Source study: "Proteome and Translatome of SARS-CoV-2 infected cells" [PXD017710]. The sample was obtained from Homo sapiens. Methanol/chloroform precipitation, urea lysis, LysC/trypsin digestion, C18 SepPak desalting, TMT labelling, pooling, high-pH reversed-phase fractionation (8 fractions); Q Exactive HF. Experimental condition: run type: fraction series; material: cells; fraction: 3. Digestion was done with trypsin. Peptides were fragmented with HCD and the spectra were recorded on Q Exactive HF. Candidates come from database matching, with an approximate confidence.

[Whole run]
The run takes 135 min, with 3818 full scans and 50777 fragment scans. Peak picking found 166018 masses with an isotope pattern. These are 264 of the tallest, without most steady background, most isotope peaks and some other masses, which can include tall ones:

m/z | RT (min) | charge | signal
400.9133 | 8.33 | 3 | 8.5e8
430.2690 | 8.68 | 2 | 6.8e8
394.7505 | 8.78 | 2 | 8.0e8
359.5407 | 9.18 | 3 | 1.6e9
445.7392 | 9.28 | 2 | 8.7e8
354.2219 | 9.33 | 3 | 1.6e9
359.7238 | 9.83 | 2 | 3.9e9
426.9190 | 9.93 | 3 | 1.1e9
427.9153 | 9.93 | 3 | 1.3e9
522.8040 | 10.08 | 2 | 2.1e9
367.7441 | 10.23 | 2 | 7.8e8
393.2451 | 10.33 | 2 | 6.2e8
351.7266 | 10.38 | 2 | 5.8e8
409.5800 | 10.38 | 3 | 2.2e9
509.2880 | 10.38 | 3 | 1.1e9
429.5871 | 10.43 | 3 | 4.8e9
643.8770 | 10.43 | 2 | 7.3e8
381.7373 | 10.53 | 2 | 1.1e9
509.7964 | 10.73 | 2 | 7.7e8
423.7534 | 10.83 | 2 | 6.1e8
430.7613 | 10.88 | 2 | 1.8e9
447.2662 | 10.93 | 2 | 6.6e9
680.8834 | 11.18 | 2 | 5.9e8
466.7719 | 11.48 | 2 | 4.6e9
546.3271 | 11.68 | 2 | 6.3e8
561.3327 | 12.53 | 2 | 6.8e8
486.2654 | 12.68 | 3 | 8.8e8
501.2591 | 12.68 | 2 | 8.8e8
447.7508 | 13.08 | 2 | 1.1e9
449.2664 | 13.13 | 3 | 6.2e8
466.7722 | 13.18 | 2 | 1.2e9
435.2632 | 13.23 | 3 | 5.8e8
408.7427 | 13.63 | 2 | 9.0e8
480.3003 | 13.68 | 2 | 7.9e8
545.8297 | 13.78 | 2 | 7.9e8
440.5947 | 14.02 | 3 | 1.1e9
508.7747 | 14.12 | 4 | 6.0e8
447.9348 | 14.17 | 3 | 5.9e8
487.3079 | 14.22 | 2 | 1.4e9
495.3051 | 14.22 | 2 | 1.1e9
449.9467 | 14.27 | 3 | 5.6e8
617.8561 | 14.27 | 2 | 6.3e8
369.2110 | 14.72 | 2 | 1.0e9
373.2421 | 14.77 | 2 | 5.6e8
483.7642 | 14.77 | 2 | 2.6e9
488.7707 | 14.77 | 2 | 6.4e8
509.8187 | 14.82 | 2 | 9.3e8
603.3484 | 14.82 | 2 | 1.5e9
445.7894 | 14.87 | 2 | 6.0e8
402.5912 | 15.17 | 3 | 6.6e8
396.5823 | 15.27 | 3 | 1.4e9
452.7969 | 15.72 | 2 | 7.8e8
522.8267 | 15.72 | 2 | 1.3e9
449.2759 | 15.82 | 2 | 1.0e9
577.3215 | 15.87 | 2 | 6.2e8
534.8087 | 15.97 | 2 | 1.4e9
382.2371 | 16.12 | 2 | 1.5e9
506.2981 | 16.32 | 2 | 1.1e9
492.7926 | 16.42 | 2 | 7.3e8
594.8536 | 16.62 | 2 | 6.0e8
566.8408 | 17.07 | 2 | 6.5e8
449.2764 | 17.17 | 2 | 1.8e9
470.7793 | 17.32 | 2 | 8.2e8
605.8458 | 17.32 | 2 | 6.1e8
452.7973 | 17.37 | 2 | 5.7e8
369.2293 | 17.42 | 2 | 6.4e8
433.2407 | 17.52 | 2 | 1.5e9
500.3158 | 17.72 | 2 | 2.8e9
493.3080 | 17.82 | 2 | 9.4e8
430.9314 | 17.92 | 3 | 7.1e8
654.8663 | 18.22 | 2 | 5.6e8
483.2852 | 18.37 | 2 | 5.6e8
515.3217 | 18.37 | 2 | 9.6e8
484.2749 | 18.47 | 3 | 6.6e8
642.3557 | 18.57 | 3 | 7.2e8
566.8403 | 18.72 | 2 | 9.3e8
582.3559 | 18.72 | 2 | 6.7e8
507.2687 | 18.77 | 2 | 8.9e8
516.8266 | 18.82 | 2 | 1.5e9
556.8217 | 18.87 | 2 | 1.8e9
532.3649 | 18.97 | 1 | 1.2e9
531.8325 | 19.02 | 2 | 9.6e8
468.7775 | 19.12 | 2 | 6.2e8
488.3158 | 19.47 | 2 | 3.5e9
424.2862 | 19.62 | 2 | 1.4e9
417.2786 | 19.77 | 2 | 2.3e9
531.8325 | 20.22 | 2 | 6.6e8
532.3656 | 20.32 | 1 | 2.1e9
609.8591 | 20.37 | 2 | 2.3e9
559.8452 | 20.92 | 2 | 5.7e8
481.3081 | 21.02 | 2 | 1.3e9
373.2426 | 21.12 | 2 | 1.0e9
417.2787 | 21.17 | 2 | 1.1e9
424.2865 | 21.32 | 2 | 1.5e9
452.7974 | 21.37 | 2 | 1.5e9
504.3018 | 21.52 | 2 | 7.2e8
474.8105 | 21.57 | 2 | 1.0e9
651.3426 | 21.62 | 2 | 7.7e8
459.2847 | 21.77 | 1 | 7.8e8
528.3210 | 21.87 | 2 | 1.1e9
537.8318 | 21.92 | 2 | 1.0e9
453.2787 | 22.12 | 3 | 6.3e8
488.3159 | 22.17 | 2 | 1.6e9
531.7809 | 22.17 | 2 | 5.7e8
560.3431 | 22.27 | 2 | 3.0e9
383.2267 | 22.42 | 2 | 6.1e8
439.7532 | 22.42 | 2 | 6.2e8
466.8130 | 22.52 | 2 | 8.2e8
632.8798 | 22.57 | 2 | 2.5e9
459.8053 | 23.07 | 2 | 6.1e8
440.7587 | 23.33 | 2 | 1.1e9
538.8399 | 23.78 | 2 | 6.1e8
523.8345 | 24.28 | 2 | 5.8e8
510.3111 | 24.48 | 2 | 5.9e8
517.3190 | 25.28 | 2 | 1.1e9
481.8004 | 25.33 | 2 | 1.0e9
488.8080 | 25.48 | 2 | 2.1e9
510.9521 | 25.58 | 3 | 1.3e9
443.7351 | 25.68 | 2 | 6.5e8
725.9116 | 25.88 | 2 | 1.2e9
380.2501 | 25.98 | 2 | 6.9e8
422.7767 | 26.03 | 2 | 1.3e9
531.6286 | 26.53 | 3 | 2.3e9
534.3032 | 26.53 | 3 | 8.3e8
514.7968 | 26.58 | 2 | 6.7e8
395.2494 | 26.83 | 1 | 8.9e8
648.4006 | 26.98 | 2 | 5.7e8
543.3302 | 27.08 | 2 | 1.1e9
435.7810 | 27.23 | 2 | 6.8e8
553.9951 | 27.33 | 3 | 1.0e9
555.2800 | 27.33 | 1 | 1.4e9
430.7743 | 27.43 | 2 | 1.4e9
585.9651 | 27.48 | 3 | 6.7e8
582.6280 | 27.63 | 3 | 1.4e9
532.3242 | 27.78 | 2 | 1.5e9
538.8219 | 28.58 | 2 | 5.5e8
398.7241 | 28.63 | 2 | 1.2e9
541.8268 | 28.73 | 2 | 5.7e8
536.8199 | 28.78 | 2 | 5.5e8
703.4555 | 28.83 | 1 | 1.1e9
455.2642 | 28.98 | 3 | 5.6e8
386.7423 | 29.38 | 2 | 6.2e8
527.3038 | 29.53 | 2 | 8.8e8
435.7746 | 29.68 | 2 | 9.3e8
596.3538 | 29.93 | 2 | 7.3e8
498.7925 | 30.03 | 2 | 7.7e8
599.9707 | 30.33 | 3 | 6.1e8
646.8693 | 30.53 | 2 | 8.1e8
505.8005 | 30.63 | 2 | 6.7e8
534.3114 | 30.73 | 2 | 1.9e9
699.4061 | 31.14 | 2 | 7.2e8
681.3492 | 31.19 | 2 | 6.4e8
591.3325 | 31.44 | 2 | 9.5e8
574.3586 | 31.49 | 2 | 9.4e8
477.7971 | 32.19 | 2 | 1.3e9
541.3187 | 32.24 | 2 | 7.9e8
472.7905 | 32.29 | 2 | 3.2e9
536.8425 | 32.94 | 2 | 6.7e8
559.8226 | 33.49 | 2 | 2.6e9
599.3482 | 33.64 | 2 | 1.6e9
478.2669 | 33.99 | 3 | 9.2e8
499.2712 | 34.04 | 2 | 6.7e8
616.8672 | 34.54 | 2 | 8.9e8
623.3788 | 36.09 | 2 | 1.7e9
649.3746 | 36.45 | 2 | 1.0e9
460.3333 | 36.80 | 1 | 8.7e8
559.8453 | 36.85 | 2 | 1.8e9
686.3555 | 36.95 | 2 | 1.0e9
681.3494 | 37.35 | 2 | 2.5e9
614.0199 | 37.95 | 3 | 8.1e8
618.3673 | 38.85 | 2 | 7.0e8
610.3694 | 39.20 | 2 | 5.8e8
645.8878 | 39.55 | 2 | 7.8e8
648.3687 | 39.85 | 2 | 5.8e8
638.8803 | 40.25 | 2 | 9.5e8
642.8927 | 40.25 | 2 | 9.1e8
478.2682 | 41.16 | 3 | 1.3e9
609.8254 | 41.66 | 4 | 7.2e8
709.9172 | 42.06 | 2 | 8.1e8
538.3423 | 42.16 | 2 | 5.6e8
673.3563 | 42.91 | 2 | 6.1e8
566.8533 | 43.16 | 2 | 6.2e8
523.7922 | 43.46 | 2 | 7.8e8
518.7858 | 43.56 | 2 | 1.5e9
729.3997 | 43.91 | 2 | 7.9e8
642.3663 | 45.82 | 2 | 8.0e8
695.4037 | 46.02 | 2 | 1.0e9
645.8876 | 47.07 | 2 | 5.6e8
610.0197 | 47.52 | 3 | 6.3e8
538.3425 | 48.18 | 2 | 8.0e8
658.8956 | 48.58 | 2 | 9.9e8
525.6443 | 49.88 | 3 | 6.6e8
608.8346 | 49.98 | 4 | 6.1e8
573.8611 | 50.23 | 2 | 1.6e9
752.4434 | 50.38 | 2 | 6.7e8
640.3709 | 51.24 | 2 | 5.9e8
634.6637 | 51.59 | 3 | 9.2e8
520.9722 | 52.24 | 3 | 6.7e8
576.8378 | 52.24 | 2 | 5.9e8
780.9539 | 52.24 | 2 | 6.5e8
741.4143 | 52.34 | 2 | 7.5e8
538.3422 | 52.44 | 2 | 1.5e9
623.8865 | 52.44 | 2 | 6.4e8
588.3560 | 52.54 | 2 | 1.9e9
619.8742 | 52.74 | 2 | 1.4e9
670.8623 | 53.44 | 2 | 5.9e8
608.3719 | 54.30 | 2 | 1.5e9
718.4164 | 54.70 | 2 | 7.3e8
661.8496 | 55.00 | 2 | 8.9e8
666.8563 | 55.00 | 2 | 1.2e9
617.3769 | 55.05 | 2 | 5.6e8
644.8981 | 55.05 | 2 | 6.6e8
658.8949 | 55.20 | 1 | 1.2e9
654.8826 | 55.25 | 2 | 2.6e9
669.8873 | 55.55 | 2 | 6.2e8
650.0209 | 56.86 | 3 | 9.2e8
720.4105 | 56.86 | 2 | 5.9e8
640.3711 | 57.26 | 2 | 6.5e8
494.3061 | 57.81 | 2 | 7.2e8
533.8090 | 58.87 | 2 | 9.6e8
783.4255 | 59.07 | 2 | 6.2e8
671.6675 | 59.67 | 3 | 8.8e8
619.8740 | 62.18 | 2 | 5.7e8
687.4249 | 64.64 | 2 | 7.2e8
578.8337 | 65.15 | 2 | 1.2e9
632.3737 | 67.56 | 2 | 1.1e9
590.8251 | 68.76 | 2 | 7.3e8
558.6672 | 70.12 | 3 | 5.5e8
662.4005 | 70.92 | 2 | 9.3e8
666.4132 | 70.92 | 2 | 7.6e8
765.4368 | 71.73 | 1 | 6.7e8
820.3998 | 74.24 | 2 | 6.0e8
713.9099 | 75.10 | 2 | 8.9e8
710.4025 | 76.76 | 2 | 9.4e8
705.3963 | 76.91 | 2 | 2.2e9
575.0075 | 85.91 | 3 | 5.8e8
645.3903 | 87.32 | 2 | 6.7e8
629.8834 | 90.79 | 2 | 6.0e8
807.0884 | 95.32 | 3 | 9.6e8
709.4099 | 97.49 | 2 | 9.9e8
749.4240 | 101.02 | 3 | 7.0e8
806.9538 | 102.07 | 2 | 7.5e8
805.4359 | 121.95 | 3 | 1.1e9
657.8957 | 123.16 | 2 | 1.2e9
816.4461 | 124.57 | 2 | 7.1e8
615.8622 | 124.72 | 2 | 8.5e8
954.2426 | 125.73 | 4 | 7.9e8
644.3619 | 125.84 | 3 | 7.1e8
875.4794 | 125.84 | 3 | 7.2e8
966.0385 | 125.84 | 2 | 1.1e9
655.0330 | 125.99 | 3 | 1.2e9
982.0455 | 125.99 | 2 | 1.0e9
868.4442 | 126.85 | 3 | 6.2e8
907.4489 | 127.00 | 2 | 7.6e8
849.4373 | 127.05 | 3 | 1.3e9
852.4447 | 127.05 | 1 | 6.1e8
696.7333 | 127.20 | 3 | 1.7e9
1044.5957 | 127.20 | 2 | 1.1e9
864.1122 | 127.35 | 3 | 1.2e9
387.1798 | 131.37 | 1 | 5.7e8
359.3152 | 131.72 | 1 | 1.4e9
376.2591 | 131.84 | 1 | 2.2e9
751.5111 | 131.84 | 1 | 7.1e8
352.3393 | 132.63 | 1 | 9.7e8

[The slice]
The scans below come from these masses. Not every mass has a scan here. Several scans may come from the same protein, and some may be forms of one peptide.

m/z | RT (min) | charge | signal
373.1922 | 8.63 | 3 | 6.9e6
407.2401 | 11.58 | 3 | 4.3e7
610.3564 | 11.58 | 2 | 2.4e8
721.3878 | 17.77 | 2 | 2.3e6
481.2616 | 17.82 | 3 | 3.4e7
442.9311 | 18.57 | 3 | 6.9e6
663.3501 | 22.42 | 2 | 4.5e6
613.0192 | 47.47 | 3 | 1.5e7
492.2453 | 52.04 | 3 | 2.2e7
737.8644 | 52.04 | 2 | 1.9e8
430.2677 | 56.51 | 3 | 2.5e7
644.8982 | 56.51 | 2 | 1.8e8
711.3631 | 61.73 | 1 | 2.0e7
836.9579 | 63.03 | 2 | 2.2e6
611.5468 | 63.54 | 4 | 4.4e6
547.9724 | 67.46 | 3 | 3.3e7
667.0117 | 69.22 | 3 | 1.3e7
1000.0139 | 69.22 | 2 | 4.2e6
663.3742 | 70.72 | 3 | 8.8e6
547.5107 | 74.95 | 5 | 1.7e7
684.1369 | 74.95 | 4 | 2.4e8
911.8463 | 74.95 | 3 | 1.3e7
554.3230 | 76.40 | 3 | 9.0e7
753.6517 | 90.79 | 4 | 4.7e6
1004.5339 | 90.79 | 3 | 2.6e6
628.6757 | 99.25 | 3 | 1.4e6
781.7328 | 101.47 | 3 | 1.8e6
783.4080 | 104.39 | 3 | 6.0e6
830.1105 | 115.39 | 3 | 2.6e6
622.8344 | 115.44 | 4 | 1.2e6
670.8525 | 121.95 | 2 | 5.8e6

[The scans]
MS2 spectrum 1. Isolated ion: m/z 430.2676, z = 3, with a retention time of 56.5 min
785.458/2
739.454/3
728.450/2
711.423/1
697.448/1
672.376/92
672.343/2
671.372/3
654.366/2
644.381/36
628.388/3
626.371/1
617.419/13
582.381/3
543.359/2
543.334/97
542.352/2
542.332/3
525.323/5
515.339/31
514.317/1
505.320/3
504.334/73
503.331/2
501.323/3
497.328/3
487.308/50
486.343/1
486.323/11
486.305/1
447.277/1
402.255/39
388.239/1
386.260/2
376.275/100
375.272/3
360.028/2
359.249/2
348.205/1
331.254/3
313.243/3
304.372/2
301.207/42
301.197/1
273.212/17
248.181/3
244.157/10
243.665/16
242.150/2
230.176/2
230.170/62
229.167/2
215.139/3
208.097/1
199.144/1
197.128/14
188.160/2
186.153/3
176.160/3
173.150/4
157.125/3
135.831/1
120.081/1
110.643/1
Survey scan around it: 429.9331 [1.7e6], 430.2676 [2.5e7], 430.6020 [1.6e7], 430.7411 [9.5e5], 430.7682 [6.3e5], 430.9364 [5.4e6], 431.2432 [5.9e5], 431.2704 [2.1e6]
Best match: [+229.1629]-AELELQK[+229.1629] (toss-up); alternatively [+229.1629]-AELEIQK[+229.1629] (toss-up)
Ions assigned for the first candidate: 230.170 -> intact tag, 242.150 -> int LQ, 244.157 -> y2-NH3++, 273.212 -> a1, 301.207 -> b1, 359.249 -> y1-NH3, 376.275 -> y1, 402.255 -> a2, 486.323 -> y2-H2O, 487.308 -> y2-NH3, 504.334 -> y2, 515.339 -> a3, 525.323 -> b3-H2O, 543.334 -> b3, 617.419 -> y3, 644.381 -> a4, 654.366 -> b4-H2O, 672.376 -> b4, 728.450 -> y4-H2O, 785.458 -> b5

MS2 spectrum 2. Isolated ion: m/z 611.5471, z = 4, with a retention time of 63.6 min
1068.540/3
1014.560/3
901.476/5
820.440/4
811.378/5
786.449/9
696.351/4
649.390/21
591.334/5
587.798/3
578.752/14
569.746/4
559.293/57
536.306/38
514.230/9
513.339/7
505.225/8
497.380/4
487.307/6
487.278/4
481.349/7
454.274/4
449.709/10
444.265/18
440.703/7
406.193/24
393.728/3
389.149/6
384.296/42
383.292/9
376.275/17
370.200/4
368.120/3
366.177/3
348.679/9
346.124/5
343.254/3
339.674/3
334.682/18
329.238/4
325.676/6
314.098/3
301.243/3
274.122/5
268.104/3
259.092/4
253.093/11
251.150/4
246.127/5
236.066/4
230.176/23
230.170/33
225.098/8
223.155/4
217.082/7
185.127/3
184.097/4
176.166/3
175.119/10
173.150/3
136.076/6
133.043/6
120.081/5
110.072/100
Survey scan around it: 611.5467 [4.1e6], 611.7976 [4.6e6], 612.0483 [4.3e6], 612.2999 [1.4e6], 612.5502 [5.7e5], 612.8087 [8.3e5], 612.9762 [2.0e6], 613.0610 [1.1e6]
Best match: [+229.1629]-VDDHDSEEIC[+57.0215]LDHLC[+57.0215]K[+229.1629] (near certain)
Ions assigned: 110.072 -> immonium H, 133.043 -> immonium C(cam), 217.082 -> int SE, 223.155 -> int HL-CO, 225.098 -> int DH-CO, 230.170 -> intact tag, 246.127 -> int IC[+57.0215]-CO, 251.150 -> int HL, 253.093 -> int DH, 259.092 -> int EE, 274.122 -> int IC[+57.0215], 301.243 -> a1, 329.238 -> b1, 339.674 -> b4-H2O++, 346.124 -> int SEE, 348.679 -> b4++, 366.177 -> int LDH, 368.120 -> int DDH, 376.275 -> y1, 389.149 -> int C[+57.0215]LD, 393.728 -> y4++, 406.193 -> b5++, 440.703 -> b6-H2O++, 444.265 -> b2, 449.709 -> b6++, 505.225 -> b7-H2O++, 514.230 -> b7++, 536.306 -> y2, 559.293 -> b3, 569.746 -> b8-H2O++, 578.752 -> b8++, 587.798 -> y7++, 649.390 -> y3, 696.351 -> b4, 786.449 -> y4, 811.378 -> b5, 901.476 -> y5, 1014.560 -> y6

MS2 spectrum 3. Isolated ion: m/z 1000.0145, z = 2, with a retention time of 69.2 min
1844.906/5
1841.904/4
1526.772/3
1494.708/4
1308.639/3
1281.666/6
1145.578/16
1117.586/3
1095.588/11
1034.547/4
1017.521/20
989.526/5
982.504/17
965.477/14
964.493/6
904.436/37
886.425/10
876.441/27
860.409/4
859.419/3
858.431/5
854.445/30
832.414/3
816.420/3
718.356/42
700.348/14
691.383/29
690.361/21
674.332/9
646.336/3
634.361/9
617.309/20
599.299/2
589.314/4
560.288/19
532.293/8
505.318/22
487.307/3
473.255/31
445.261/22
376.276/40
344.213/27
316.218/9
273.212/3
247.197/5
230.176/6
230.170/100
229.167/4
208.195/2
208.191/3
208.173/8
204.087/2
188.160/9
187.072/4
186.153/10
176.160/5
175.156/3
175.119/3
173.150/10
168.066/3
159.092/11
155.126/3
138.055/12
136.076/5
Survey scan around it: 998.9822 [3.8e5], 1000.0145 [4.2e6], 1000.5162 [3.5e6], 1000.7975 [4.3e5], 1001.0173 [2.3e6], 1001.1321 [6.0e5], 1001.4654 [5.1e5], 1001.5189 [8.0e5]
Best match: [+229.1629]-NESGTWIQYGEEK[+229.1629] (near certain)
Ions assigned: 136.076 -> immonium Y, 159.092 -> immonium W, 187.072 -> int GE, 230.170 -> intact tag, 316.218 -> a1, 344.213 -> b1, 376.276 -> y1, 445.261 -> a2, 473.255 -> b2, 487.307 -> y2-H2O, 505.318 -> y2, 532.293 -> a3, 560.288 -> b3, 589.314 -> a4, 599.299 -> b4-H2O, 617.309 -> b4, 634.361 -> y3, 690.361 -> a5, 691.383 -> y4, 700.348 -> b5-H2O, 718.356 -> b5, 854.445 -> y5, 876.441 -> a6, 886.425 -> b6-H2O, 904.436 -> b6, 964.493 -> y6-H2O, 965.477 -> y6-NH3, 982.504 -> y6, 989.526 -> a7, 1017.521 -> b7, 1095.588 -> y7, 1117.586 -> a8, 1145.578 -> b8, 1281.666 -> y8, 1308.639 -> b9, 1494.708 -> b11, 1526.772 -> y11

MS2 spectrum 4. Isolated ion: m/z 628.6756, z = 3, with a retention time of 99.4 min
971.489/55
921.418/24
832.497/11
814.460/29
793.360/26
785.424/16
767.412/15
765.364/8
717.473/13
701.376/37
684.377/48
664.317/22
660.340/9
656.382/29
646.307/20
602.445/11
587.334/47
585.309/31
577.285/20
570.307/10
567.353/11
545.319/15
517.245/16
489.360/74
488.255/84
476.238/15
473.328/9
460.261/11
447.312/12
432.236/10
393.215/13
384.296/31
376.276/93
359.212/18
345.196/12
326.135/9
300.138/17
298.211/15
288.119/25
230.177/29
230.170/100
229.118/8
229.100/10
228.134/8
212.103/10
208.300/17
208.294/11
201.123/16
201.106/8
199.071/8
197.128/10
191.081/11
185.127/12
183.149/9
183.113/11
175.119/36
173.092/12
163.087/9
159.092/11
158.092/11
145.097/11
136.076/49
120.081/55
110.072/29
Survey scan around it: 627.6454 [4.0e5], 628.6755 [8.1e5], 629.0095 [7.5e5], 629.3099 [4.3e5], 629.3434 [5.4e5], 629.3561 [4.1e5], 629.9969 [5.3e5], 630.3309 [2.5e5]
Best match: [+229.1629]-EEPVTADVINPMALR (near certain)
Ions assigned: 158.092 -> y1-NH3, 175.119 -> y1, 230.170 -> intact tag, 288.119 -> int TAD, 300.138 -> int PMA, 359.212 -> b1, 460.261 -> a2, 488.255 -> b2, 570.307 -> y5-NH3, 585.309 -> b3, 587.334 -> y5, 656.382 -> a4, 684.377 -> b4, 701.376 -> y6, 767.412 -> b5-H2O, 785.424 -> b5, 814.460 -> y7, 971.489 -> b7

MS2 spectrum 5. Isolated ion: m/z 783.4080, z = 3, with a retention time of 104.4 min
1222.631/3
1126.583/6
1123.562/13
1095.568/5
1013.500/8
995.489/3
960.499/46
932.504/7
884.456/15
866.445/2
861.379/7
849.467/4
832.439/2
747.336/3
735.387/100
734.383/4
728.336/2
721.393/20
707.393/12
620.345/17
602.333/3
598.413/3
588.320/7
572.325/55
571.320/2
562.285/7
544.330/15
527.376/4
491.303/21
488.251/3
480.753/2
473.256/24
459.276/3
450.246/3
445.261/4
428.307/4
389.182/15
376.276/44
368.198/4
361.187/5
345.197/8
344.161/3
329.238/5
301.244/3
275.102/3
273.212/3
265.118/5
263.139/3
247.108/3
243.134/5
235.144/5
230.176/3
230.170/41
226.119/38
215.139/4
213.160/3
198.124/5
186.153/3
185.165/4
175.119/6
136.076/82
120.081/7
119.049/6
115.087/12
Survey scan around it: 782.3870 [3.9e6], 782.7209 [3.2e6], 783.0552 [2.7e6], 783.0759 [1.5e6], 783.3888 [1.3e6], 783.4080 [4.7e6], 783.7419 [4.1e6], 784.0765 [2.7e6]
Best match: [+229.1629]-DQVYPQYVIEYTEDK[+229.1629] (near certain)
Ions assigned: 136.076 -> immonium Y, 185.165 -> int VI-CO, 198.124 -> int PQ-CO, 213.160 -> int VI, 215.139 -> int IE-CO, 226.119 -> int PQ, 230.170 -> intact tag, 235.144 -> int VY-CO, 243.134 -> int IE, 247.108 -> int YT-H2O, 263.139 -> int VY, 265.118 -> int YT, 345.197 -> b1, 376.276 -> y1, 389.182 -> int YPQ, 445.261 -> a2, 473.256 -> b2, 488.251 -> int QVYP, 491.303 -> y2, 544.330 -> a3, 572.325 -> b3, 602.333 -> y3-H2O, 620.345 -> y3, 707.393 -> a4, 721.393 -> y4, 735.387 -> b4, 832.439 -> b5, 866.445 -> y5-H2O, 884.456 -> y5, 932.504 -> a6, 960.499 -> b6, 995.489 -> y6-H2O, 1013.500 -> y6, 1095.568 -> a7, 1123.562 -> b7, 1126.583 -> y7, 1222.631 -> b8

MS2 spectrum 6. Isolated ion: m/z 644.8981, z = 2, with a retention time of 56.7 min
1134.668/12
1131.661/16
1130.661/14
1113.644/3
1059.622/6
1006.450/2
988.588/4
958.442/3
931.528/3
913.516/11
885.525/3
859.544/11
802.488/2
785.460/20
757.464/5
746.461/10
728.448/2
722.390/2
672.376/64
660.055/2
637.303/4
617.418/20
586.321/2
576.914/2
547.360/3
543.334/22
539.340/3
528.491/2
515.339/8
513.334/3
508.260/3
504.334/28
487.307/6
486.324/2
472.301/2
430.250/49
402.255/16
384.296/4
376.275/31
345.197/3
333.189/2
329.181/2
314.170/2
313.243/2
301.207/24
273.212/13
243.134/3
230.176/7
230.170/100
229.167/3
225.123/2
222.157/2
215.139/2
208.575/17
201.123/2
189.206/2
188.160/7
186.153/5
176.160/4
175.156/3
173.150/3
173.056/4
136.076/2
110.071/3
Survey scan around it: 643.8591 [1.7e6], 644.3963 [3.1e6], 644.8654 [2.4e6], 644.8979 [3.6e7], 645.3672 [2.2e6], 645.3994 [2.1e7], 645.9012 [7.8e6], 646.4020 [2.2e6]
Best match: [+229.1629]-AELELQK[+229.1629] (toss-up); alternatively [+229.1629]-AELEIQK[+229.1629] (toss-up)
Ions assigned for the first candidate: 215.139 -> int EL-CO, 225.123 -> int EL-H2O, 230.170 -> intact tag, 243.134 -> int EL, 273.212 -> a1, 301.207 -> b1, 376.275 -> y1, 402.255 -> a2, 430.250 -> b2, 486.324 -> y2-H2O, 487.307 -> y2-NH3, 504.334 -> y2, 515.339 -> a3, 543.334 -> b3, 617.418 -> y3, 672.376 -> b4, 728.448 -> y4-H2O, 746.461 -> y4, 757.464 -> a5, 785.460 -> b5, 859.544 -> y5, 885.525 -> a6, 913.516 -> b6, 988.588 -> y6

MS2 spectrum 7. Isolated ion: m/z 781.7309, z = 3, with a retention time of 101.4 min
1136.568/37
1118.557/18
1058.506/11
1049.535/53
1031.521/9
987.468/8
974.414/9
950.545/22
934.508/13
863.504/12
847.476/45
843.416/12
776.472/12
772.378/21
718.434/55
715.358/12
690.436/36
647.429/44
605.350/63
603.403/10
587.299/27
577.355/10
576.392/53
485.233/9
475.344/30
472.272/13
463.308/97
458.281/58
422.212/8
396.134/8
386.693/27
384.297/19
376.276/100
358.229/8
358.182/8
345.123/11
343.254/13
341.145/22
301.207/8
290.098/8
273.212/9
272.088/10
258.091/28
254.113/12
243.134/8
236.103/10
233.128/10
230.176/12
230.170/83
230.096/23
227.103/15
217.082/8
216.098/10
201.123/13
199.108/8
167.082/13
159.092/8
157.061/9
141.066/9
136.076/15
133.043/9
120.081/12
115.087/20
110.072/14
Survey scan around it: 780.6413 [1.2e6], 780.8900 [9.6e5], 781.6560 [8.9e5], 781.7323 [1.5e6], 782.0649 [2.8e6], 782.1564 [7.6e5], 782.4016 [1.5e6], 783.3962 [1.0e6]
Best match: [+229.1629]-LDFIESDSPC[+57.0215]SSEALSK[+229.1629] (near certain)
Ions assigned: 120.081 -> immonium F, 133.043 -> immonium C(cam), 201.123 -> int LS, 217.082 -> int ES, 230.096 -> int PC[+57.0215]-CO, 230.170 -> intact tag, 243.134 -> int IE, 258.091 -> int PC[+57.0215], 272.088 -> int SDS-H2O, 290.098 -> int SDS, 343.254 -> b1, 345.123 -> int SPC[+57.0215], 376.276 -> y1, 458.281 -> b2, 463.308 -> y2, 576.392 -> y3, 577.355 -> a3, 605.350 -> b3, 647.429 -> y4, 690.436 -> a4, 718.434 -> b4, 776.472 -> y5, 847.476 -> b5, 863.504 -> y6, 934.508 -> b6, 1031.521 -> b7-H2O, 1049.535 -> b7, 1118.557 -> b8-H2O, 1136.568 -> b8

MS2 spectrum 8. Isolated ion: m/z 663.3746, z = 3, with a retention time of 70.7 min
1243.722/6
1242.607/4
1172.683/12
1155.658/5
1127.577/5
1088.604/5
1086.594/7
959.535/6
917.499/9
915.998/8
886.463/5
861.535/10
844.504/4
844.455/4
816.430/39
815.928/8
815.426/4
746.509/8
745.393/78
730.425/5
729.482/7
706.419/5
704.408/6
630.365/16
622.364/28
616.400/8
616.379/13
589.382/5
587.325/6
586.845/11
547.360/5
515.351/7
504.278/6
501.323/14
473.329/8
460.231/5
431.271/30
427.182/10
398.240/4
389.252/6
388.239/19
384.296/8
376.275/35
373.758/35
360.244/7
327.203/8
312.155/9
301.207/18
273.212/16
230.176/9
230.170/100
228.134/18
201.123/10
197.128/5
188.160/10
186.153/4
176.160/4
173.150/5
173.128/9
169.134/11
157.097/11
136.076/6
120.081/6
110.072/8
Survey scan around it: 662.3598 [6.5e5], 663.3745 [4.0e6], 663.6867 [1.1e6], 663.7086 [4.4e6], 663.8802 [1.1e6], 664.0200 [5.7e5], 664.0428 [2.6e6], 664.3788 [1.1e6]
Best match: [+229.1629]-ASLEDAPVDDLTRK[+229.1629] (near certain)
Ions assigned: 169.134 -> int PV-CO, 173.128 -> int SL-CO, 197.128 -> int PV, 201.123 -> int SL, 230.170 -> intact tag, 273.212 -> a1, 301.207 -> b1, 312.155 -> int PVD, 360.244 -> a2, 373.758 -> y4++, 376.275 -> y1, 388.239 -> b2, 427.182 -> int PVDD, 431.271 -> y5++, 473.329 -> a3, 501.323 -> b3, 515.351 -> y2-NH3, 586.845 -> y8++, 616.400 -> y3-NH3, 622.364 -> y9++, 630.365 -> b4, 729.482 -> y4-NH3, 745.393 -> b5, 746.509 -> y4, 816.430 -> b6, 844.455 -> y13++, 844.504 -> y5-NH3, 861.535 -> y5, 959.535 -> y6-NH3, 1127.577 -> b9, 1155.658 -> y8-NH3, 1172.683 -> y8, 1242.607 -> b10, 1243.722 -> y9

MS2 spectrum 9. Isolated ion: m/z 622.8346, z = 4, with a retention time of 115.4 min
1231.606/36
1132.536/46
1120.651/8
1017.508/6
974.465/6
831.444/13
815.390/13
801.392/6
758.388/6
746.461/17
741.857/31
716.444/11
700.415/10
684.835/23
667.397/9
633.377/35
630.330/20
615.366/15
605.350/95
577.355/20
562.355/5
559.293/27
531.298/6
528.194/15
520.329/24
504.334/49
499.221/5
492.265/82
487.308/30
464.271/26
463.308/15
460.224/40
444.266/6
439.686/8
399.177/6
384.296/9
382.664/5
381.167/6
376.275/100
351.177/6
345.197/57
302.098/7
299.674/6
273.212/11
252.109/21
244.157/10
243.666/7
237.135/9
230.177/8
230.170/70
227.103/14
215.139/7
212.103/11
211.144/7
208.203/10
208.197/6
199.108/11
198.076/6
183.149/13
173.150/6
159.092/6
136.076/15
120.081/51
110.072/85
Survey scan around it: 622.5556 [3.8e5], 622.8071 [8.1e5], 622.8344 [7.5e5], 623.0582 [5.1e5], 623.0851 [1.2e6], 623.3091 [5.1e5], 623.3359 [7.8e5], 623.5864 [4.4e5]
Best match: [+229.1629]-DFLPEGEDVHNFLLEQK[+229.1629] (near certain)
Ions assigned: 110.072 -> immonium H, 120.081 -> immonium F, 183.149 -> int LP-CO, 199.108 -> int PE-CO, 211.144 -> int LP, 227.103 -> int PE, 230.170 -> intact tag, 237.135 -> int VH, 244.157 -> y2-NH3++, 252.109 -> int HN, 302.098 -> int GED, 345.197 -> b1, 351.177 -> int VHN, 376.275 -> y1, 399.177 -> int HNF, 464.271 -> a2, 487.308 -> y2-NH3, 492.265 -> b2, 504.334 -> y2, 528.194 -> int PEGED, 577.355 -> a3, 605.350 -> b3, 615.366 -> y3-H2O, 633.377 -> y3, 684.835 -> b10++, 741.857 -> b11++, 746.461 -> y4, 815.390 -> b12++, 831.444 -> b5, 1017.508 -> b7, 1120.651 -> y7, 1132.536 -> b8, 1231.606 -> b9

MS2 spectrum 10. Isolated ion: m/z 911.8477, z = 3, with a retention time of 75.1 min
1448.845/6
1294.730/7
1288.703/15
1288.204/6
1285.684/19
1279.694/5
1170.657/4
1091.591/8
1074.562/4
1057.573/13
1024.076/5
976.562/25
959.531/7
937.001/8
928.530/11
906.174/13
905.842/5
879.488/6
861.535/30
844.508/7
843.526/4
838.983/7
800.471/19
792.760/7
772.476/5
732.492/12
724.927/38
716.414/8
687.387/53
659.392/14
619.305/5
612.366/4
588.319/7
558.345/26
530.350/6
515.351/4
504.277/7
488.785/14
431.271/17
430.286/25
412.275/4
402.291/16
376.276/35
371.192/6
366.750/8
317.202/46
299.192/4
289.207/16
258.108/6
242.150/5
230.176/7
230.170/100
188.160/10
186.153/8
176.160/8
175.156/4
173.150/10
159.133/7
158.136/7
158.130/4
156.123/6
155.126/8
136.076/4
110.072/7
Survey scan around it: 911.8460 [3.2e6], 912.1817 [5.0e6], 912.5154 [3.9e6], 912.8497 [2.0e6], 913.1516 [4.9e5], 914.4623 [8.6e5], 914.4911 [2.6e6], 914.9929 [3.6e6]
Best match: [+229.1629]-SIQEIQELDK[+229.1629]DDESLRK[+229.1629] (near certain)
Ions assigned: 230.170 -> intact tag, 242.150 -> int IQ, 258.108 -> int QE, 289.207 -> a1, 317.202 -> b1, 366.750 -> y4++, 371.192 -> int IQE, 376.276 -> y1, 402.291 -> a2, 412.275 -> b2-H2O, 430.286 -> b2, 431.271 -> y5++, 488.785 -> y6++, 515.351 -> y2-NH3, 530.350 -> a3, 558.345 -> b3, 588.319 -> int DK[+229.1629]D, 659.392 -> a4, 687.387 -> b4, 716.414 -> y8-NH3++, 724.927 -> y8++, 732.492 -> y4, 772.476 -> a5, 800.471 -> b5, 838.983 -> y10++, 843.526 -> y5-H2O, 844.508 -> y5-NH3, 861.535 -> y5, 879.488 -> b11++, 905.842 -> prec-H2O+++, 906.174 -> prec-NH3+++, 928.530 -> b6, 937.001 -> b12++, 959.531 -> y6-NH3, 976.562 -> y6, 1024.076 -> y13++, 1057.573 -> b7, 1074.562 -> y7-NH3, 1091.591 -> y7, 1170.657 -> b8, 1285.684 -> b9, 1448.845 -> y8

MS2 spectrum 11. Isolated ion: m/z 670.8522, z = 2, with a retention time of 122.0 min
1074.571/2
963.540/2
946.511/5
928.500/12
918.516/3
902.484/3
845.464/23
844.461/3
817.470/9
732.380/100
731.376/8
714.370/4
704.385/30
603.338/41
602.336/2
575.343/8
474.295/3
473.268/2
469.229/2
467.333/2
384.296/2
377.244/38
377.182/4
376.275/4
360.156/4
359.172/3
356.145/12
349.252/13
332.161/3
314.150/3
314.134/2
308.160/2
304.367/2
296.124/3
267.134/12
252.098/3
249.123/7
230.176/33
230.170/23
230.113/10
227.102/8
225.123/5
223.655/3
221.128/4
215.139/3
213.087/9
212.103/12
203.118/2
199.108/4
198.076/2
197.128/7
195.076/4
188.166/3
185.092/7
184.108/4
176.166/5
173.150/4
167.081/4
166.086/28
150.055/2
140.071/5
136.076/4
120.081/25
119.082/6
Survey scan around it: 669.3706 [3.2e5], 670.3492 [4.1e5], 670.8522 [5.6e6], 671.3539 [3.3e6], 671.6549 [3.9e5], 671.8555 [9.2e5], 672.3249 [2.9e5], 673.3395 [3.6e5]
Best match: [+229.1629]-FPEELTQTF (near certain)
Ions assigned: 120.081 -> immonium F, 166.086 -> y1, 197.128 -> int LT-H2O, 199.108 -> int PE-CO, 212.103 -> int TQ-H2O, 215.139 -> int LT, 227.102 -> int PE, 230.113 -> int TQ, 230.170 -> intact tag, 249.123 -> y2-H2O, 267.134 -> y2, 356.145 -> int PEE, 377.182 -> y3-H2O, 377.244 -> b1, 469.229 -> int PEEL, 474.295 -> b2, 575.343 -> a3, 603.338 -> b3, 704.385 -> a4, 714.370 -> b4-H2O, 732.380 -> b4, 817.470 -> a5, 845.464 -> b5, 918.516 -> a6, 928.500 -> b6-H2O, 946.511 -> b6, 1074.571 -> b7

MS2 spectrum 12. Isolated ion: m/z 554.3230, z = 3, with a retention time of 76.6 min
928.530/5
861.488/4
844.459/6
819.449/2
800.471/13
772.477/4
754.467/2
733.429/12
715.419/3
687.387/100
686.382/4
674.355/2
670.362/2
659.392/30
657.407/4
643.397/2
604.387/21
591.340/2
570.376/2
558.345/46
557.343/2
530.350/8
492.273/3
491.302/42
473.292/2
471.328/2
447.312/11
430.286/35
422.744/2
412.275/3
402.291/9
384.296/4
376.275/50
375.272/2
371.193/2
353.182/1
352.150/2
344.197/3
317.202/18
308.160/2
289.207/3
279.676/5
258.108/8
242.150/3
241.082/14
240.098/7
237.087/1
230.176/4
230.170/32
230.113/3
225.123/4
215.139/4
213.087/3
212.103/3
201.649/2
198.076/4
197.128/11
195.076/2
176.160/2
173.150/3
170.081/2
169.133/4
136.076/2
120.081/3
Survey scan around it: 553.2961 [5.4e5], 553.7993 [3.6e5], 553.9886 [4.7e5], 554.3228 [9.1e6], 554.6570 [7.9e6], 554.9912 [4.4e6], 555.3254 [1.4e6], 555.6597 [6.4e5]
Compared with scan 10, this peptide measures about 1072.57 Da lighter. Recurring here: that scan's b1, b2, b3, b4, b5, b6 and y1.
Best match: [+229.1629]-SIQEIQELDK[+229.1629] (near certain)
Ions assigned: 230.113 -> int QE-CO, 230.170 -> intact tag, 240.098 -> int QE-H2O, 242.150 -> int IQ, 258.108 -> int QE, 289.207 -> a1, 317.202 -> b1, 353.182 -> int IQE-H2O, 371.193 -> int IQE, 376.275 -> y1, 402.291 -> a2, 412.275 -> b2-H2O, 430.286 -> b2, 473.292 -> y2-H2O, 491.302 -> y2, 530.350 -> a3, 558.345 -> b3, 604.387 -> y3, 659.392 -> a4, 670.362 -> b4-NH3, 687.387 -> b4, 715.419 -> y4-H2O, 733.429 -> y4, 772.477 -> a5, 800.471 -> b5, 844.459 -> y5-NH3, 861.488 -> y5, 928.530 -> b6

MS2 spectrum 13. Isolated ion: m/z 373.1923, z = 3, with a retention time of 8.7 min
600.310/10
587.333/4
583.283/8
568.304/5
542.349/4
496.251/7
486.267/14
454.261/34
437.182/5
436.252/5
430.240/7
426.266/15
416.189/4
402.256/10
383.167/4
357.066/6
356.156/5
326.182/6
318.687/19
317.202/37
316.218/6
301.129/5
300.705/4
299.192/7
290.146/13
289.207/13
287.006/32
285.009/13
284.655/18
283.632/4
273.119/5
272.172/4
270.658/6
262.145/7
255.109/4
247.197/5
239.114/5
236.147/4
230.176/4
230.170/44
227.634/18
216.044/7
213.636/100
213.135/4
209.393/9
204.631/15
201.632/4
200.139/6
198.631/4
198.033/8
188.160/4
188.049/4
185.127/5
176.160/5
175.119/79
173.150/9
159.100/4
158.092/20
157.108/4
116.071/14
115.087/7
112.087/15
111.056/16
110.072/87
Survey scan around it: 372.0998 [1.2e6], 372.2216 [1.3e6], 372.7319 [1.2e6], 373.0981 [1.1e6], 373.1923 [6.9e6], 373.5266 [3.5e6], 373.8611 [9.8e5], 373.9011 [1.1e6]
Best match: [+229.1629]-SHNLM[+15.9949]DR (near certain)
Ions assigned: 110.072 -> immonium H, 112.087 -> immonium R-NH3, 157.108 -> y1-H2O, 158.092 -> y1-NH3, 175.119 -> y1, 227.634 -> b2++, 230.170 -> intact tag, 273.119 -> y2-NH3, 284.655 -> b3++, 289.207 -> a1, 290.146 -> y2, 317.202 -> b1, 426.266 -> a2, 436.252 -> b2-H2O, 437.182 -> y3, 454.261 -> b2, 486.267 -> y4-CH4SO, 568.304 -> b3, 600.310 -> y5-CH4SO

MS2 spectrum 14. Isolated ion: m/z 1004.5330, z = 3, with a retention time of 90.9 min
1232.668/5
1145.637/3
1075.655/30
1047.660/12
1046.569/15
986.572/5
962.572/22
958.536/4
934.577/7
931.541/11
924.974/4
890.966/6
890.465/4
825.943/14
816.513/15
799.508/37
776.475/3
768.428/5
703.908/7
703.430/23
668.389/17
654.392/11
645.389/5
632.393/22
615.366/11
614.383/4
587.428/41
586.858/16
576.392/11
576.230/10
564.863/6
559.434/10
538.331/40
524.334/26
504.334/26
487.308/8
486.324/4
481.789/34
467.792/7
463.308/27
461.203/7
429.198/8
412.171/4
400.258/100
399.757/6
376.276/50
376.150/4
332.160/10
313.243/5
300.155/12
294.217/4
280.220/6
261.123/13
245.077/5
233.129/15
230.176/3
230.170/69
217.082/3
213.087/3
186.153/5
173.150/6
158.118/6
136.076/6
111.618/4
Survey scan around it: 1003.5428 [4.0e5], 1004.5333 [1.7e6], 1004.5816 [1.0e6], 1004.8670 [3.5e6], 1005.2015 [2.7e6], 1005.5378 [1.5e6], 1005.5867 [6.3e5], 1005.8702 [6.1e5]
Best match: [+229.1629]-K[+229.1629]PDYLPYAEDESVDDLAQQK[+229.1629] (near certain)
Ions assigned: 136.076 -> immonium Y, 213.087 -> int PD, 217.082 -> int ES, 230.170 -> intact tag, 233.129 -> int PY-CO, 245.077 -> int ED, 261.123 -> int PY, 294.217 -> b1++, 300.155 -> int DLA, 332.160 -> int PYA, 376.150 -> int PDY, 376.276 -> y1, 400.258 -> b3++, 461.203 -> int PYAE, 481.789 -> b4++, 486.324 -> y2-H2O, 487.308 -> y2-NH3, 504.334 -> y2, 538.331 -> b5++, 559.434 -> a1, 576.230 -> int PYAED, 586.858 -> b6++, 587.428 -> b1, 614.383 -> y3-H2O, 615.366 -> y3-NH3, 632.393 -> y3, 668.389 -> b7++, 703.430 -> y4, 703.908 -> b8++, 768.428 -> b9++, 799.508 -> b3, 816.513 -> y5, 825.943 -> b10++, 890.465 -> b11++, 890.966 -> b11++ isotope, 924.974 -> b12-H2O++, 931.541 -> y6, 934.577 -> a4, 962.572 -> b4, 1046.569 -> y7, 1047.660 -> a5, 1075.655 -> b5, 1145.637 -> y8, 1232.668 -> y9

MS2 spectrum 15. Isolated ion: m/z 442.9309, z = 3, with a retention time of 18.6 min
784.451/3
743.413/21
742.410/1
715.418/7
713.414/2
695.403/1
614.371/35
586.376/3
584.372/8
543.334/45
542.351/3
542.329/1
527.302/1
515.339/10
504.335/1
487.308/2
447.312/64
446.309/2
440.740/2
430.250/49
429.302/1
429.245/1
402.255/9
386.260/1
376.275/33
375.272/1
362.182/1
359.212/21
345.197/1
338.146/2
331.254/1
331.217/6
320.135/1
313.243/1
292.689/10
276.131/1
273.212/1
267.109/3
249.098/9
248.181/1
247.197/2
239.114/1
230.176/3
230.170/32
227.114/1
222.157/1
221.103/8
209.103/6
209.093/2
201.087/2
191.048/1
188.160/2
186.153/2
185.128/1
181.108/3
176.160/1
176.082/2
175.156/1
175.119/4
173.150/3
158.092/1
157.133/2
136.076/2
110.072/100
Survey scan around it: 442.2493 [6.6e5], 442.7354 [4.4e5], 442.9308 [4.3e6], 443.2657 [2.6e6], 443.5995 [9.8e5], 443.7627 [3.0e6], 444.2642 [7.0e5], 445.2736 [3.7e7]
Best match: [+229.1629]-EAIAEHAK[+229.1629] (near certain)
Ions assigned: 110.072 -> immonium H, 157.133 -> int AI-CO, 181.108 -> int HA-CO, 185.128 -> int AI, 201.087 -> int AE, 209.103 -> int HA, 230.170 -> intact tag, 239.114 -> int EH-CO, 249.098 -> int EH-H2O, 267.109 -> int EH, 292.689 -> y3++, 320.135 -> int AEH-H2O, 331.217 -> a1, 338.146 -> int AEH, 359.212 -> b1, 376.275 -> y1, 402.255 -> a2, 429.302 -> y2-H2O, 430.250 -> b2, 440.740 -> b6++, 447.312 -> y2, 515.339 -> a3, 543.334 -> b3, 584.372 -> y3, 586.376 -> a4, 614.371 -> b4, 695.403 -> y4-H2O, 713.414 -> y4, 715.418 -> a5, 743.413 -> b5, 784.451 -> y5

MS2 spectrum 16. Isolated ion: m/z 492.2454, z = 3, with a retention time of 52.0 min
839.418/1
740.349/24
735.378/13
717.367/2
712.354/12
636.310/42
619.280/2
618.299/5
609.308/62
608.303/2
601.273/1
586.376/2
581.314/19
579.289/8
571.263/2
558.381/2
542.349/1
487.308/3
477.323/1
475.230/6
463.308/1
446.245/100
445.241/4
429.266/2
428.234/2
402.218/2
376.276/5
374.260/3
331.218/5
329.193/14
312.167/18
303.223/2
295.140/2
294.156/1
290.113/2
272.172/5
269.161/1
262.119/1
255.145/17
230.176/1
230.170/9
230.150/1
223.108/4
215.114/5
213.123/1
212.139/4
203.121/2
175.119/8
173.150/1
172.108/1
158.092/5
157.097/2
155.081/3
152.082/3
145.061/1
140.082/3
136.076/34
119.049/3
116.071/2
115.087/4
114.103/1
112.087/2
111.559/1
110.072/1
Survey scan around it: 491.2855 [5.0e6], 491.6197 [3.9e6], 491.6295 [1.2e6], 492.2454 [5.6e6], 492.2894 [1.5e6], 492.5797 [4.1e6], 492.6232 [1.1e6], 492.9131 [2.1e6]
Best match: [+229.1629]-TDYMVGSYGPR (near certain)
Ions assigned: 112.087 -> immonium R-NH3, 136.076 -> immonium Y, 145.061 -> int GS, 155.081 -> int GP, 157.097 -> int VG, 158.092 -> y1-NH3, 175.119 -> y1, 230.170 -> intact tag, 255.145 -> y2-NH3, 272.172 -> y2, 303.223 -> a1, 312.167 -> y3-NH3, 329.193 -> y3, 331.218 -> b1, 428.234 -> b2-H2O, 446.245 -> b2, 475.230 -> y4-NH3, 579.289 -> y5, 581.314 -> a3, 609.308 -> b3, 618.299 -> y6-H2O, 619.280 -> y6-NH3, 636.310 -> y6, 712.354 -> a4, 717.367 -> y7-H2O, 735.378 -> y7, 740.349 -> b4, 839.418 -> b5

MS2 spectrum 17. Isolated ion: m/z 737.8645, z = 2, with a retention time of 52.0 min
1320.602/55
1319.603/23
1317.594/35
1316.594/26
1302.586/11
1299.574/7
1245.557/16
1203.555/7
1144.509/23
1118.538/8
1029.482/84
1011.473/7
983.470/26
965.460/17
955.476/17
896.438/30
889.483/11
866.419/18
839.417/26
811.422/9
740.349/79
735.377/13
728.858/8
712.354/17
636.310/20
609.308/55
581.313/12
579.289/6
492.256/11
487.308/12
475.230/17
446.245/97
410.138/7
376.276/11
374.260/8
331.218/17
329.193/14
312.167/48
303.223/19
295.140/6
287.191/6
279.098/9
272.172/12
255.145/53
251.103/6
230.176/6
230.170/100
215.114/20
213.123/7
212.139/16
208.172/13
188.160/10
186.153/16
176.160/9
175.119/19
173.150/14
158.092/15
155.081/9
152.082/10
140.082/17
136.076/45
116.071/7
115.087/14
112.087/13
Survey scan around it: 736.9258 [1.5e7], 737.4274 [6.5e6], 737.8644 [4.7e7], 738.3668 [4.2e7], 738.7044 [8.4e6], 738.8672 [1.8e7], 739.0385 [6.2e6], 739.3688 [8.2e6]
The same neutral mass as scan 16, at another charge and at about the same time. The peaks in common include scan 16's b4, b5, y1, y2, y3, y5, y6 and y7.
Best match: [+229.1629]-TDYMVGSYGPR (near certain)
Ions assigned: 112.087 -> immonium R-NH3, 136.076 -> immonium Y, 155.081 -> int GP, 158.092 -> y1-NH3, 175.119 -> y1, 230.170 -> intact tag, 251.103 -> int SY, 255.145 -> y2-NH3, 272.172 -> y2, 279.098 -> int DY, 303.223 -> a1, 312.167 -> y3-NH3, 329.193 -> y3, 331.218 -> b1, 410.138 -> int DYM, 446.245 -> b2, 475.230 -> y4-NH3, 492.256 -> y4, 579.289 -> y5, 581.313 -> a3, 609.308 -> b3, 636.310 -> y6, 712.354 -> a4, 728.858 -> prec-H2O++, 735.377 -> y7, 740.349 -> b4, 811.422 -> a5, 839.417 -> b5, 866.419 -> y8, 896.438 -> b6, 955.476 -> a7, 965.460 -> b7-H2O, 983.470 -> b7, 1011.473 -> y9-H2O, 1029.482 -> y9, 1144.509 -> y10, 1203.555 -> b9

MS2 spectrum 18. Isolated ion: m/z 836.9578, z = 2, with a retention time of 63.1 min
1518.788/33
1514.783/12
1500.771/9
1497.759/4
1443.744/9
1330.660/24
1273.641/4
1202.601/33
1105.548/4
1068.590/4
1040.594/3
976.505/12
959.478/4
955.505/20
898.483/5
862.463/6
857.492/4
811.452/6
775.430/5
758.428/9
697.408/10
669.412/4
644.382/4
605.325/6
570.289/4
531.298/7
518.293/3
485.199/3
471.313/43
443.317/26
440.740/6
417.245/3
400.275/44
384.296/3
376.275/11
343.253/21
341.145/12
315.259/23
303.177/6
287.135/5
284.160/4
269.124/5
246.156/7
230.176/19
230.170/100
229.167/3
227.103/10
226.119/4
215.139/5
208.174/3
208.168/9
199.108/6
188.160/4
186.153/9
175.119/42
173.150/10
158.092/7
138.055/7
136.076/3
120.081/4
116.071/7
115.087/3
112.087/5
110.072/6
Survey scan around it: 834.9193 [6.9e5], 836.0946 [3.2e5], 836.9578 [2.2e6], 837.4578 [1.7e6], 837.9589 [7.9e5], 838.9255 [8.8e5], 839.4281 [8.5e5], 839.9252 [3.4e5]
Best match: [+229.1629]-LGAPENSGISTLER (near certain)
Ions assigned: 112.087 -> immonium R-NH3, 158.092 -> y1-NH3, 175.119 -> y1, 199.108 -> int PE-CO, 215.139 -> int TL, 226.119 -> int GAP, 227.103 -> int PE, 230.170 -> intact tag, 287.135 -> y2-NH3, 315.259 -> a1, 341.145 -> int PEN, 343.253 -> b1, 400.275 -> b2, 417.245 -> y3, 443.317 -> a3, 471.313 -> b3, 485.199 -> int PENSG, 518.293 -> y4, 605.325 -> y5, 669.412 -> a5, 697.408 -> b5, 775.430 -> y7, 811.452 -> b6, 862.463 -> y8, 898.483 -> b7, 955.505 -> b8, 959.478 -> y9-NH3, 976.505 -> y9, 1040.594 -> a9, 1068.590 -> b9, 1105.548 -> y10, 1202.601 -> y11, 1273.641 -> y12, 1330.660 -> y13

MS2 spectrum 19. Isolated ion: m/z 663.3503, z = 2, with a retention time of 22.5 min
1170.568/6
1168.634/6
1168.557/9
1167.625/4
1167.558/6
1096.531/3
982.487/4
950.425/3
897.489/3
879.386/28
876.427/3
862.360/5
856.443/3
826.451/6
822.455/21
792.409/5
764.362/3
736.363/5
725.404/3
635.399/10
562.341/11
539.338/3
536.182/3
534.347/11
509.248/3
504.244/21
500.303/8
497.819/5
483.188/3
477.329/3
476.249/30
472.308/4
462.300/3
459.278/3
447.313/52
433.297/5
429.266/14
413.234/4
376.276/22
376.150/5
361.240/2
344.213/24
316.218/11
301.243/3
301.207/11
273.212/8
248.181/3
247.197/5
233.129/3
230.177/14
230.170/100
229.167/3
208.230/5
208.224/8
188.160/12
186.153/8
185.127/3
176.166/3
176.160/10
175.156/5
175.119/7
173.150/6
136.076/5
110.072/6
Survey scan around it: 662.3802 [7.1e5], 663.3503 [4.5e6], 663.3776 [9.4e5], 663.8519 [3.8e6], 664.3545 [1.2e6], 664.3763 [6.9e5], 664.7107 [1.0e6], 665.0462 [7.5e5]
Best match: [+229.1629]-NC[+57.0215]PYDAK[+229.1629] (near certain)
Ions assigned: 136.076 -> immonium Y, 230.170 -> intact tag, 316.218 -> a1, 344.213 -> b1, 376.150 -> int PYD, 376.276 -> y1, 447.313 -> y2, 476.249 -> a2, 504.244 -> b2, 536.182 -> int C[+57.0215]PYD, 562.341 -> y3, 725.404 -> y4, 736.363 -> a4, 764.362 -> b4, 822.455 -> y5, 862.360 -> b5-NH3, 879.386 -> b5, 950.425 -> b6, 982.487 -> y6

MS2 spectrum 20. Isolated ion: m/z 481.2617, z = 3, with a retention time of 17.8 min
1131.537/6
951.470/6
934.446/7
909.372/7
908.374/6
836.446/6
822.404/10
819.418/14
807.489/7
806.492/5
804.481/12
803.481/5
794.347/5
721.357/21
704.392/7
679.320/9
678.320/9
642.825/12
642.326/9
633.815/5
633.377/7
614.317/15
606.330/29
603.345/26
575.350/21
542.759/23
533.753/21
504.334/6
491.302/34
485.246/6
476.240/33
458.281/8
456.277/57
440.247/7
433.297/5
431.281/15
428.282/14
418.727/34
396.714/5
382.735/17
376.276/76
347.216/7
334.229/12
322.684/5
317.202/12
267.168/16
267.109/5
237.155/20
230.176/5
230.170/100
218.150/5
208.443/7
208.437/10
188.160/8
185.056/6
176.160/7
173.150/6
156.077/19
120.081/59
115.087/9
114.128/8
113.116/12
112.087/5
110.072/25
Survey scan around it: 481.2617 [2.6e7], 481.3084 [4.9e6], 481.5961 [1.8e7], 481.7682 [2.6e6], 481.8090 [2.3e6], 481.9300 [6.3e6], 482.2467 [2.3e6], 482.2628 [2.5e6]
Best match: [+229.1629]-SRFTDDDK[+229.1629] (near certain)
Ions assigned: 112.087 -> immonium R-NH3, 120.081 -> immonium F, 230.170 -> intact tag, 237.155 -> b2++, 317.202 -> b1, 376.276 -> y1, 418.727 -> b5++, 456.277 -> b2-NH3, 476.240 -> b6++, 491.302 -> y2, 533.753 -> b7++, 603.345 -> b3-NH3, 606.330 -> y3, 704.392 -> b4-NH3, 721.357 -> y4, 819.418 -> b5-NH3, 822.404 -> y5, 836.446 -> b5, 934.446 -> b6-NH3, 951.470 -> b6

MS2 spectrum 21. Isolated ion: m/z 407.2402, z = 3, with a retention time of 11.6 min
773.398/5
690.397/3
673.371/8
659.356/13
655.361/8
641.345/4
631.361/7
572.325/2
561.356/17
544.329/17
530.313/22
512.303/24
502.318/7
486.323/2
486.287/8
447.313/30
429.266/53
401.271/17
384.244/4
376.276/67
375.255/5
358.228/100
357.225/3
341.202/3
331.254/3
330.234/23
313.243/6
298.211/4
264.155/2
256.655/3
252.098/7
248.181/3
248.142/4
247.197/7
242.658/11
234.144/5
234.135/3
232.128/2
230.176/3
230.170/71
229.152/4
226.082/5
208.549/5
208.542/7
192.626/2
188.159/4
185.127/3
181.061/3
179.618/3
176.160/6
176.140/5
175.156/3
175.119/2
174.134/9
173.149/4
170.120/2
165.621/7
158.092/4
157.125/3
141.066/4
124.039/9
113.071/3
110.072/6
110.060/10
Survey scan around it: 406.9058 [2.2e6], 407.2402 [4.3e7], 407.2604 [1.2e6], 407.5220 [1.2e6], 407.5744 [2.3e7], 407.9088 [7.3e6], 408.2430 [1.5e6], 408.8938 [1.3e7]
Best match: [+229.1629]-QATENAK[+229.1629] (near certain)
Ions assigned: 230.170 -> intact tag, 330.234 -> a1, 358.228 -> b1, 376.276 -> y1, 401.271 -> a2, 429.266 -> b2, 447.313 -> y2, 502.318 -> a3, 512.303 -> b3-H2O, 530.313 -> b3, 544.329 -> y3-NH3, 561.356 -> y3, 631.361 -> a4, 641.345 -> b4-H2O, 659.356 -> b4, 673.371 -> y4-NH3, 690.397 -> y4, 773.398 -> b5

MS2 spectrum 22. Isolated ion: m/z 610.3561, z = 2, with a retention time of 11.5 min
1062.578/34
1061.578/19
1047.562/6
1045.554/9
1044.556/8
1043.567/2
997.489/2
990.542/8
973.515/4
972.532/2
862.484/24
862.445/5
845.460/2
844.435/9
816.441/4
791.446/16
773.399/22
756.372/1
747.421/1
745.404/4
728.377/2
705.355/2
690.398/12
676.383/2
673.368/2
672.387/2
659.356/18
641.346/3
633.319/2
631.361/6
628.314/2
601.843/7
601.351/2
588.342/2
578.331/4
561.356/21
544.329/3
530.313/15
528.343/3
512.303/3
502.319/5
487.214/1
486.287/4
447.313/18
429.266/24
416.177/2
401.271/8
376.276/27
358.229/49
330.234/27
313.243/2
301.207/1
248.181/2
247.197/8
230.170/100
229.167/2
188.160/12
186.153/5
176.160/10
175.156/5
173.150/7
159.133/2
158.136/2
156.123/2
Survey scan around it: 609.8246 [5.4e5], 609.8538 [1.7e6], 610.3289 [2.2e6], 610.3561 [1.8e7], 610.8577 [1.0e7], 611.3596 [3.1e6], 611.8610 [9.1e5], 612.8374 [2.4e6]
The same neutral mass as scan 21, at another charge and at about the same time. Recurring here: scan 21's b2, b3, b4, b5, y1, y2, y3 and y4.
Best match: [+229.1629]-QATENAK[+229.1629] (near certain)
Ions assigned: 230.170 -> intact tag, 330.234 -> a1, 358.229 -> b1, 376.276 -> y1, 401.271 -> a2, 416.177 -> int ATEN, 429.266 -> b2, 447.313 -> y2, 502.319 -> a3, 512.303 -> b3-H2O, 530.313 -> b3, 544.329 -> y3-NH3, 561.356 -> y3, 601.351 -> prec-H2O++, 601.843 -> prec-NH3++, 631.361 -> a4, 641.346 -> b4-H2O, 659.356 -> b4, 672.387 -> y4-H2O, 673.368 -> y4-NH3, 690.398 -> y4, 745.404 -> a5, 756.372 -> b5-NH3, 773.399 -> b5, 791.446 -> y5, 816.441 -> a6, 844.435 -> b6, 845.460 -> y6-NH3, 862.484 -> y6

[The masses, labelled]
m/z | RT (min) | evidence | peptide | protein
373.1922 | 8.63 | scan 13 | [+229.1629]-SHNLM[+15.9949]DR | ZC3HAV1
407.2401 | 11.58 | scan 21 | [+229.1629]-QATENAK[+229.1629] | EEF1G
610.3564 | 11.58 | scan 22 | [+229.1629]-QATENAK[+229.1629] | EEF1G
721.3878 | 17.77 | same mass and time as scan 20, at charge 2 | [+229.1629]-SRFTDDDK[+229.1629] | ARHGDIA
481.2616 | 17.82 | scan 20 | [+229.1629]-SRFTDDDK[+229.1629] | ARHGDIA
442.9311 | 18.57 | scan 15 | [+229.1629]-EAIAEHAK[+229.1629] | PREPL
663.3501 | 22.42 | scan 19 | [+229.1629]-NC[+57.0215]PYDAK[+229.1629] | ZC3HAV1
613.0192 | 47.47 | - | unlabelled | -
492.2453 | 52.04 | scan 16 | [+229.1629]-TDYMVGSYGPR | ARHGDIA
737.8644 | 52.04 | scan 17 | [+229.1629]-TDYMVGSYGPR | ARHGDIA
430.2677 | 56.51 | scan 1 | [+229.1629]-AELELQK[+229.1629] (I or L uncertain) | SART1 (or a close relative)
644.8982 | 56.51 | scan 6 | [+229.1629]-AELELQK[+229.1629] (I or L uncertain) | SART1 (or a close relative)
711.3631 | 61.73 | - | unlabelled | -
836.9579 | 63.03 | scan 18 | [+229.1629]-LGAPENSGISTLER | FARP1
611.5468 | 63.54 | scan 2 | [+229.1629]-VDDHDSEEIC[+57.0215]LDHLC[+57.0215]K[+229.1629] | ZC3HAV1
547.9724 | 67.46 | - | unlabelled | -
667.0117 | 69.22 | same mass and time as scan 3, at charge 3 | [+229.1629]-NESGTWIQYGEEK[+229.1629] | ZC3HAV1
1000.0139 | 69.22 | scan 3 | [+229.1629]-NESGTWIQYGEEK[+229.1629] | ZC3HAV1
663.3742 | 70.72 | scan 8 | [+229.1629]-ASLEDAPVDDLTRK[+229.1629] | ZC3HAV1
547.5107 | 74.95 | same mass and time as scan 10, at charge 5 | [+229.1629]-SIQEIQELDK[+229.1629]DDESLRK[+229.1629] | ARHGDIA
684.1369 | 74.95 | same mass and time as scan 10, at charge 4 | [+229.1629]-SIQEIQELDK[+229.1629]DDESLRK[+229.1629] | ARHGDIA
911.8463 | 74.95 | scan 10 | [+229.1629]-SIQEIQELDK[+229.1629]DDESLRK[+229.1629] | ARHGDIA
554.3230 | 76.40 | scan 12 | [+229.1629]-SIQEIQELDK[+229.1629] | ARHGDIA
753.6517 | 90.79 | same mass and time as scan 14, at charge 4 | [+229.1629]-K[+229.1629]PDYLPYAEDESVDDLAQQK[+229.1629] | SART1
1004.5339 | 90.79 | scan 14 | [+229.1629]-K[+229.1629]PDYLPYAEDESVDDLAQQK[+229.1629] | SART1
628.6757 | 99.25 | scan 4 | [+229.1629]-EEPVTADVINPMALR | SART1
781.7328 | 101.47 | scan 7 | [+229.1629]-LDFIESDSPC[+57.0215]SSEALSK[+229.1629] | EIF4G3
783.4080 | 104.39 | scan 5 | [+229.1629]-DQVYPQYVIEYTEDK[+229.1629] | ZC3HAV1
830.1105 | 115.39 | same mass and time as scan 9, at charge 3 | [+229.1629]-DFLPEGEDVHNFLLEQK[+229.1629] | EIF4G3
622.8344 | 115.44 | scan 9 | [+229.1629]-DFLPEGEDVHNFLLEQK[+229.1629] | EIF4G3
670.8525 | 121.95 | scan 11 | [+229.1629]-FPEELTQTF | EEF1G

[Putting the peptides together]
- Scans 1, 4, 6 and 14: 3 peptides of U4/U6.U5 tri-snRNP-associated protein 1 (SART1, O43290). These scans cover residues 148-162, 310-329 and 495-501 of its 800 residues. 1 of the peptides could also come from a close relative.
- Scans 2, 3, 5, 8, 13 and 19: 6 peptides of Zinc finger CCCH-type antiviral protein 1 (ZC3HAV1, Q7Z2W4). These scans cover residues 190-196, 283-296, 504-519, 613-625, 830-836 and 883-897 of its 902 residues.
- Scans 7 and 9: 2 peptides of Eukaryotic translation initiation factor 4 gamma 3 (EIF4G3, O43432). These scans cover residues 1385-1418 of its 1585 residues.
- Scans 10, 12, 16, 17 and 20: 4 peptides of Rho GDP-dissociation inhibitor 1 (ARHGDIA, P52565). These scans cover residues 34-50, 142-152 and 179-186 of its 204 residues.
- Scans 11, 21 and 22: 2 peptides of Elongation factor 1-gamma (EEF1G, P26641). These scans cover residues 126-132 and 328-336 of its 437 residues.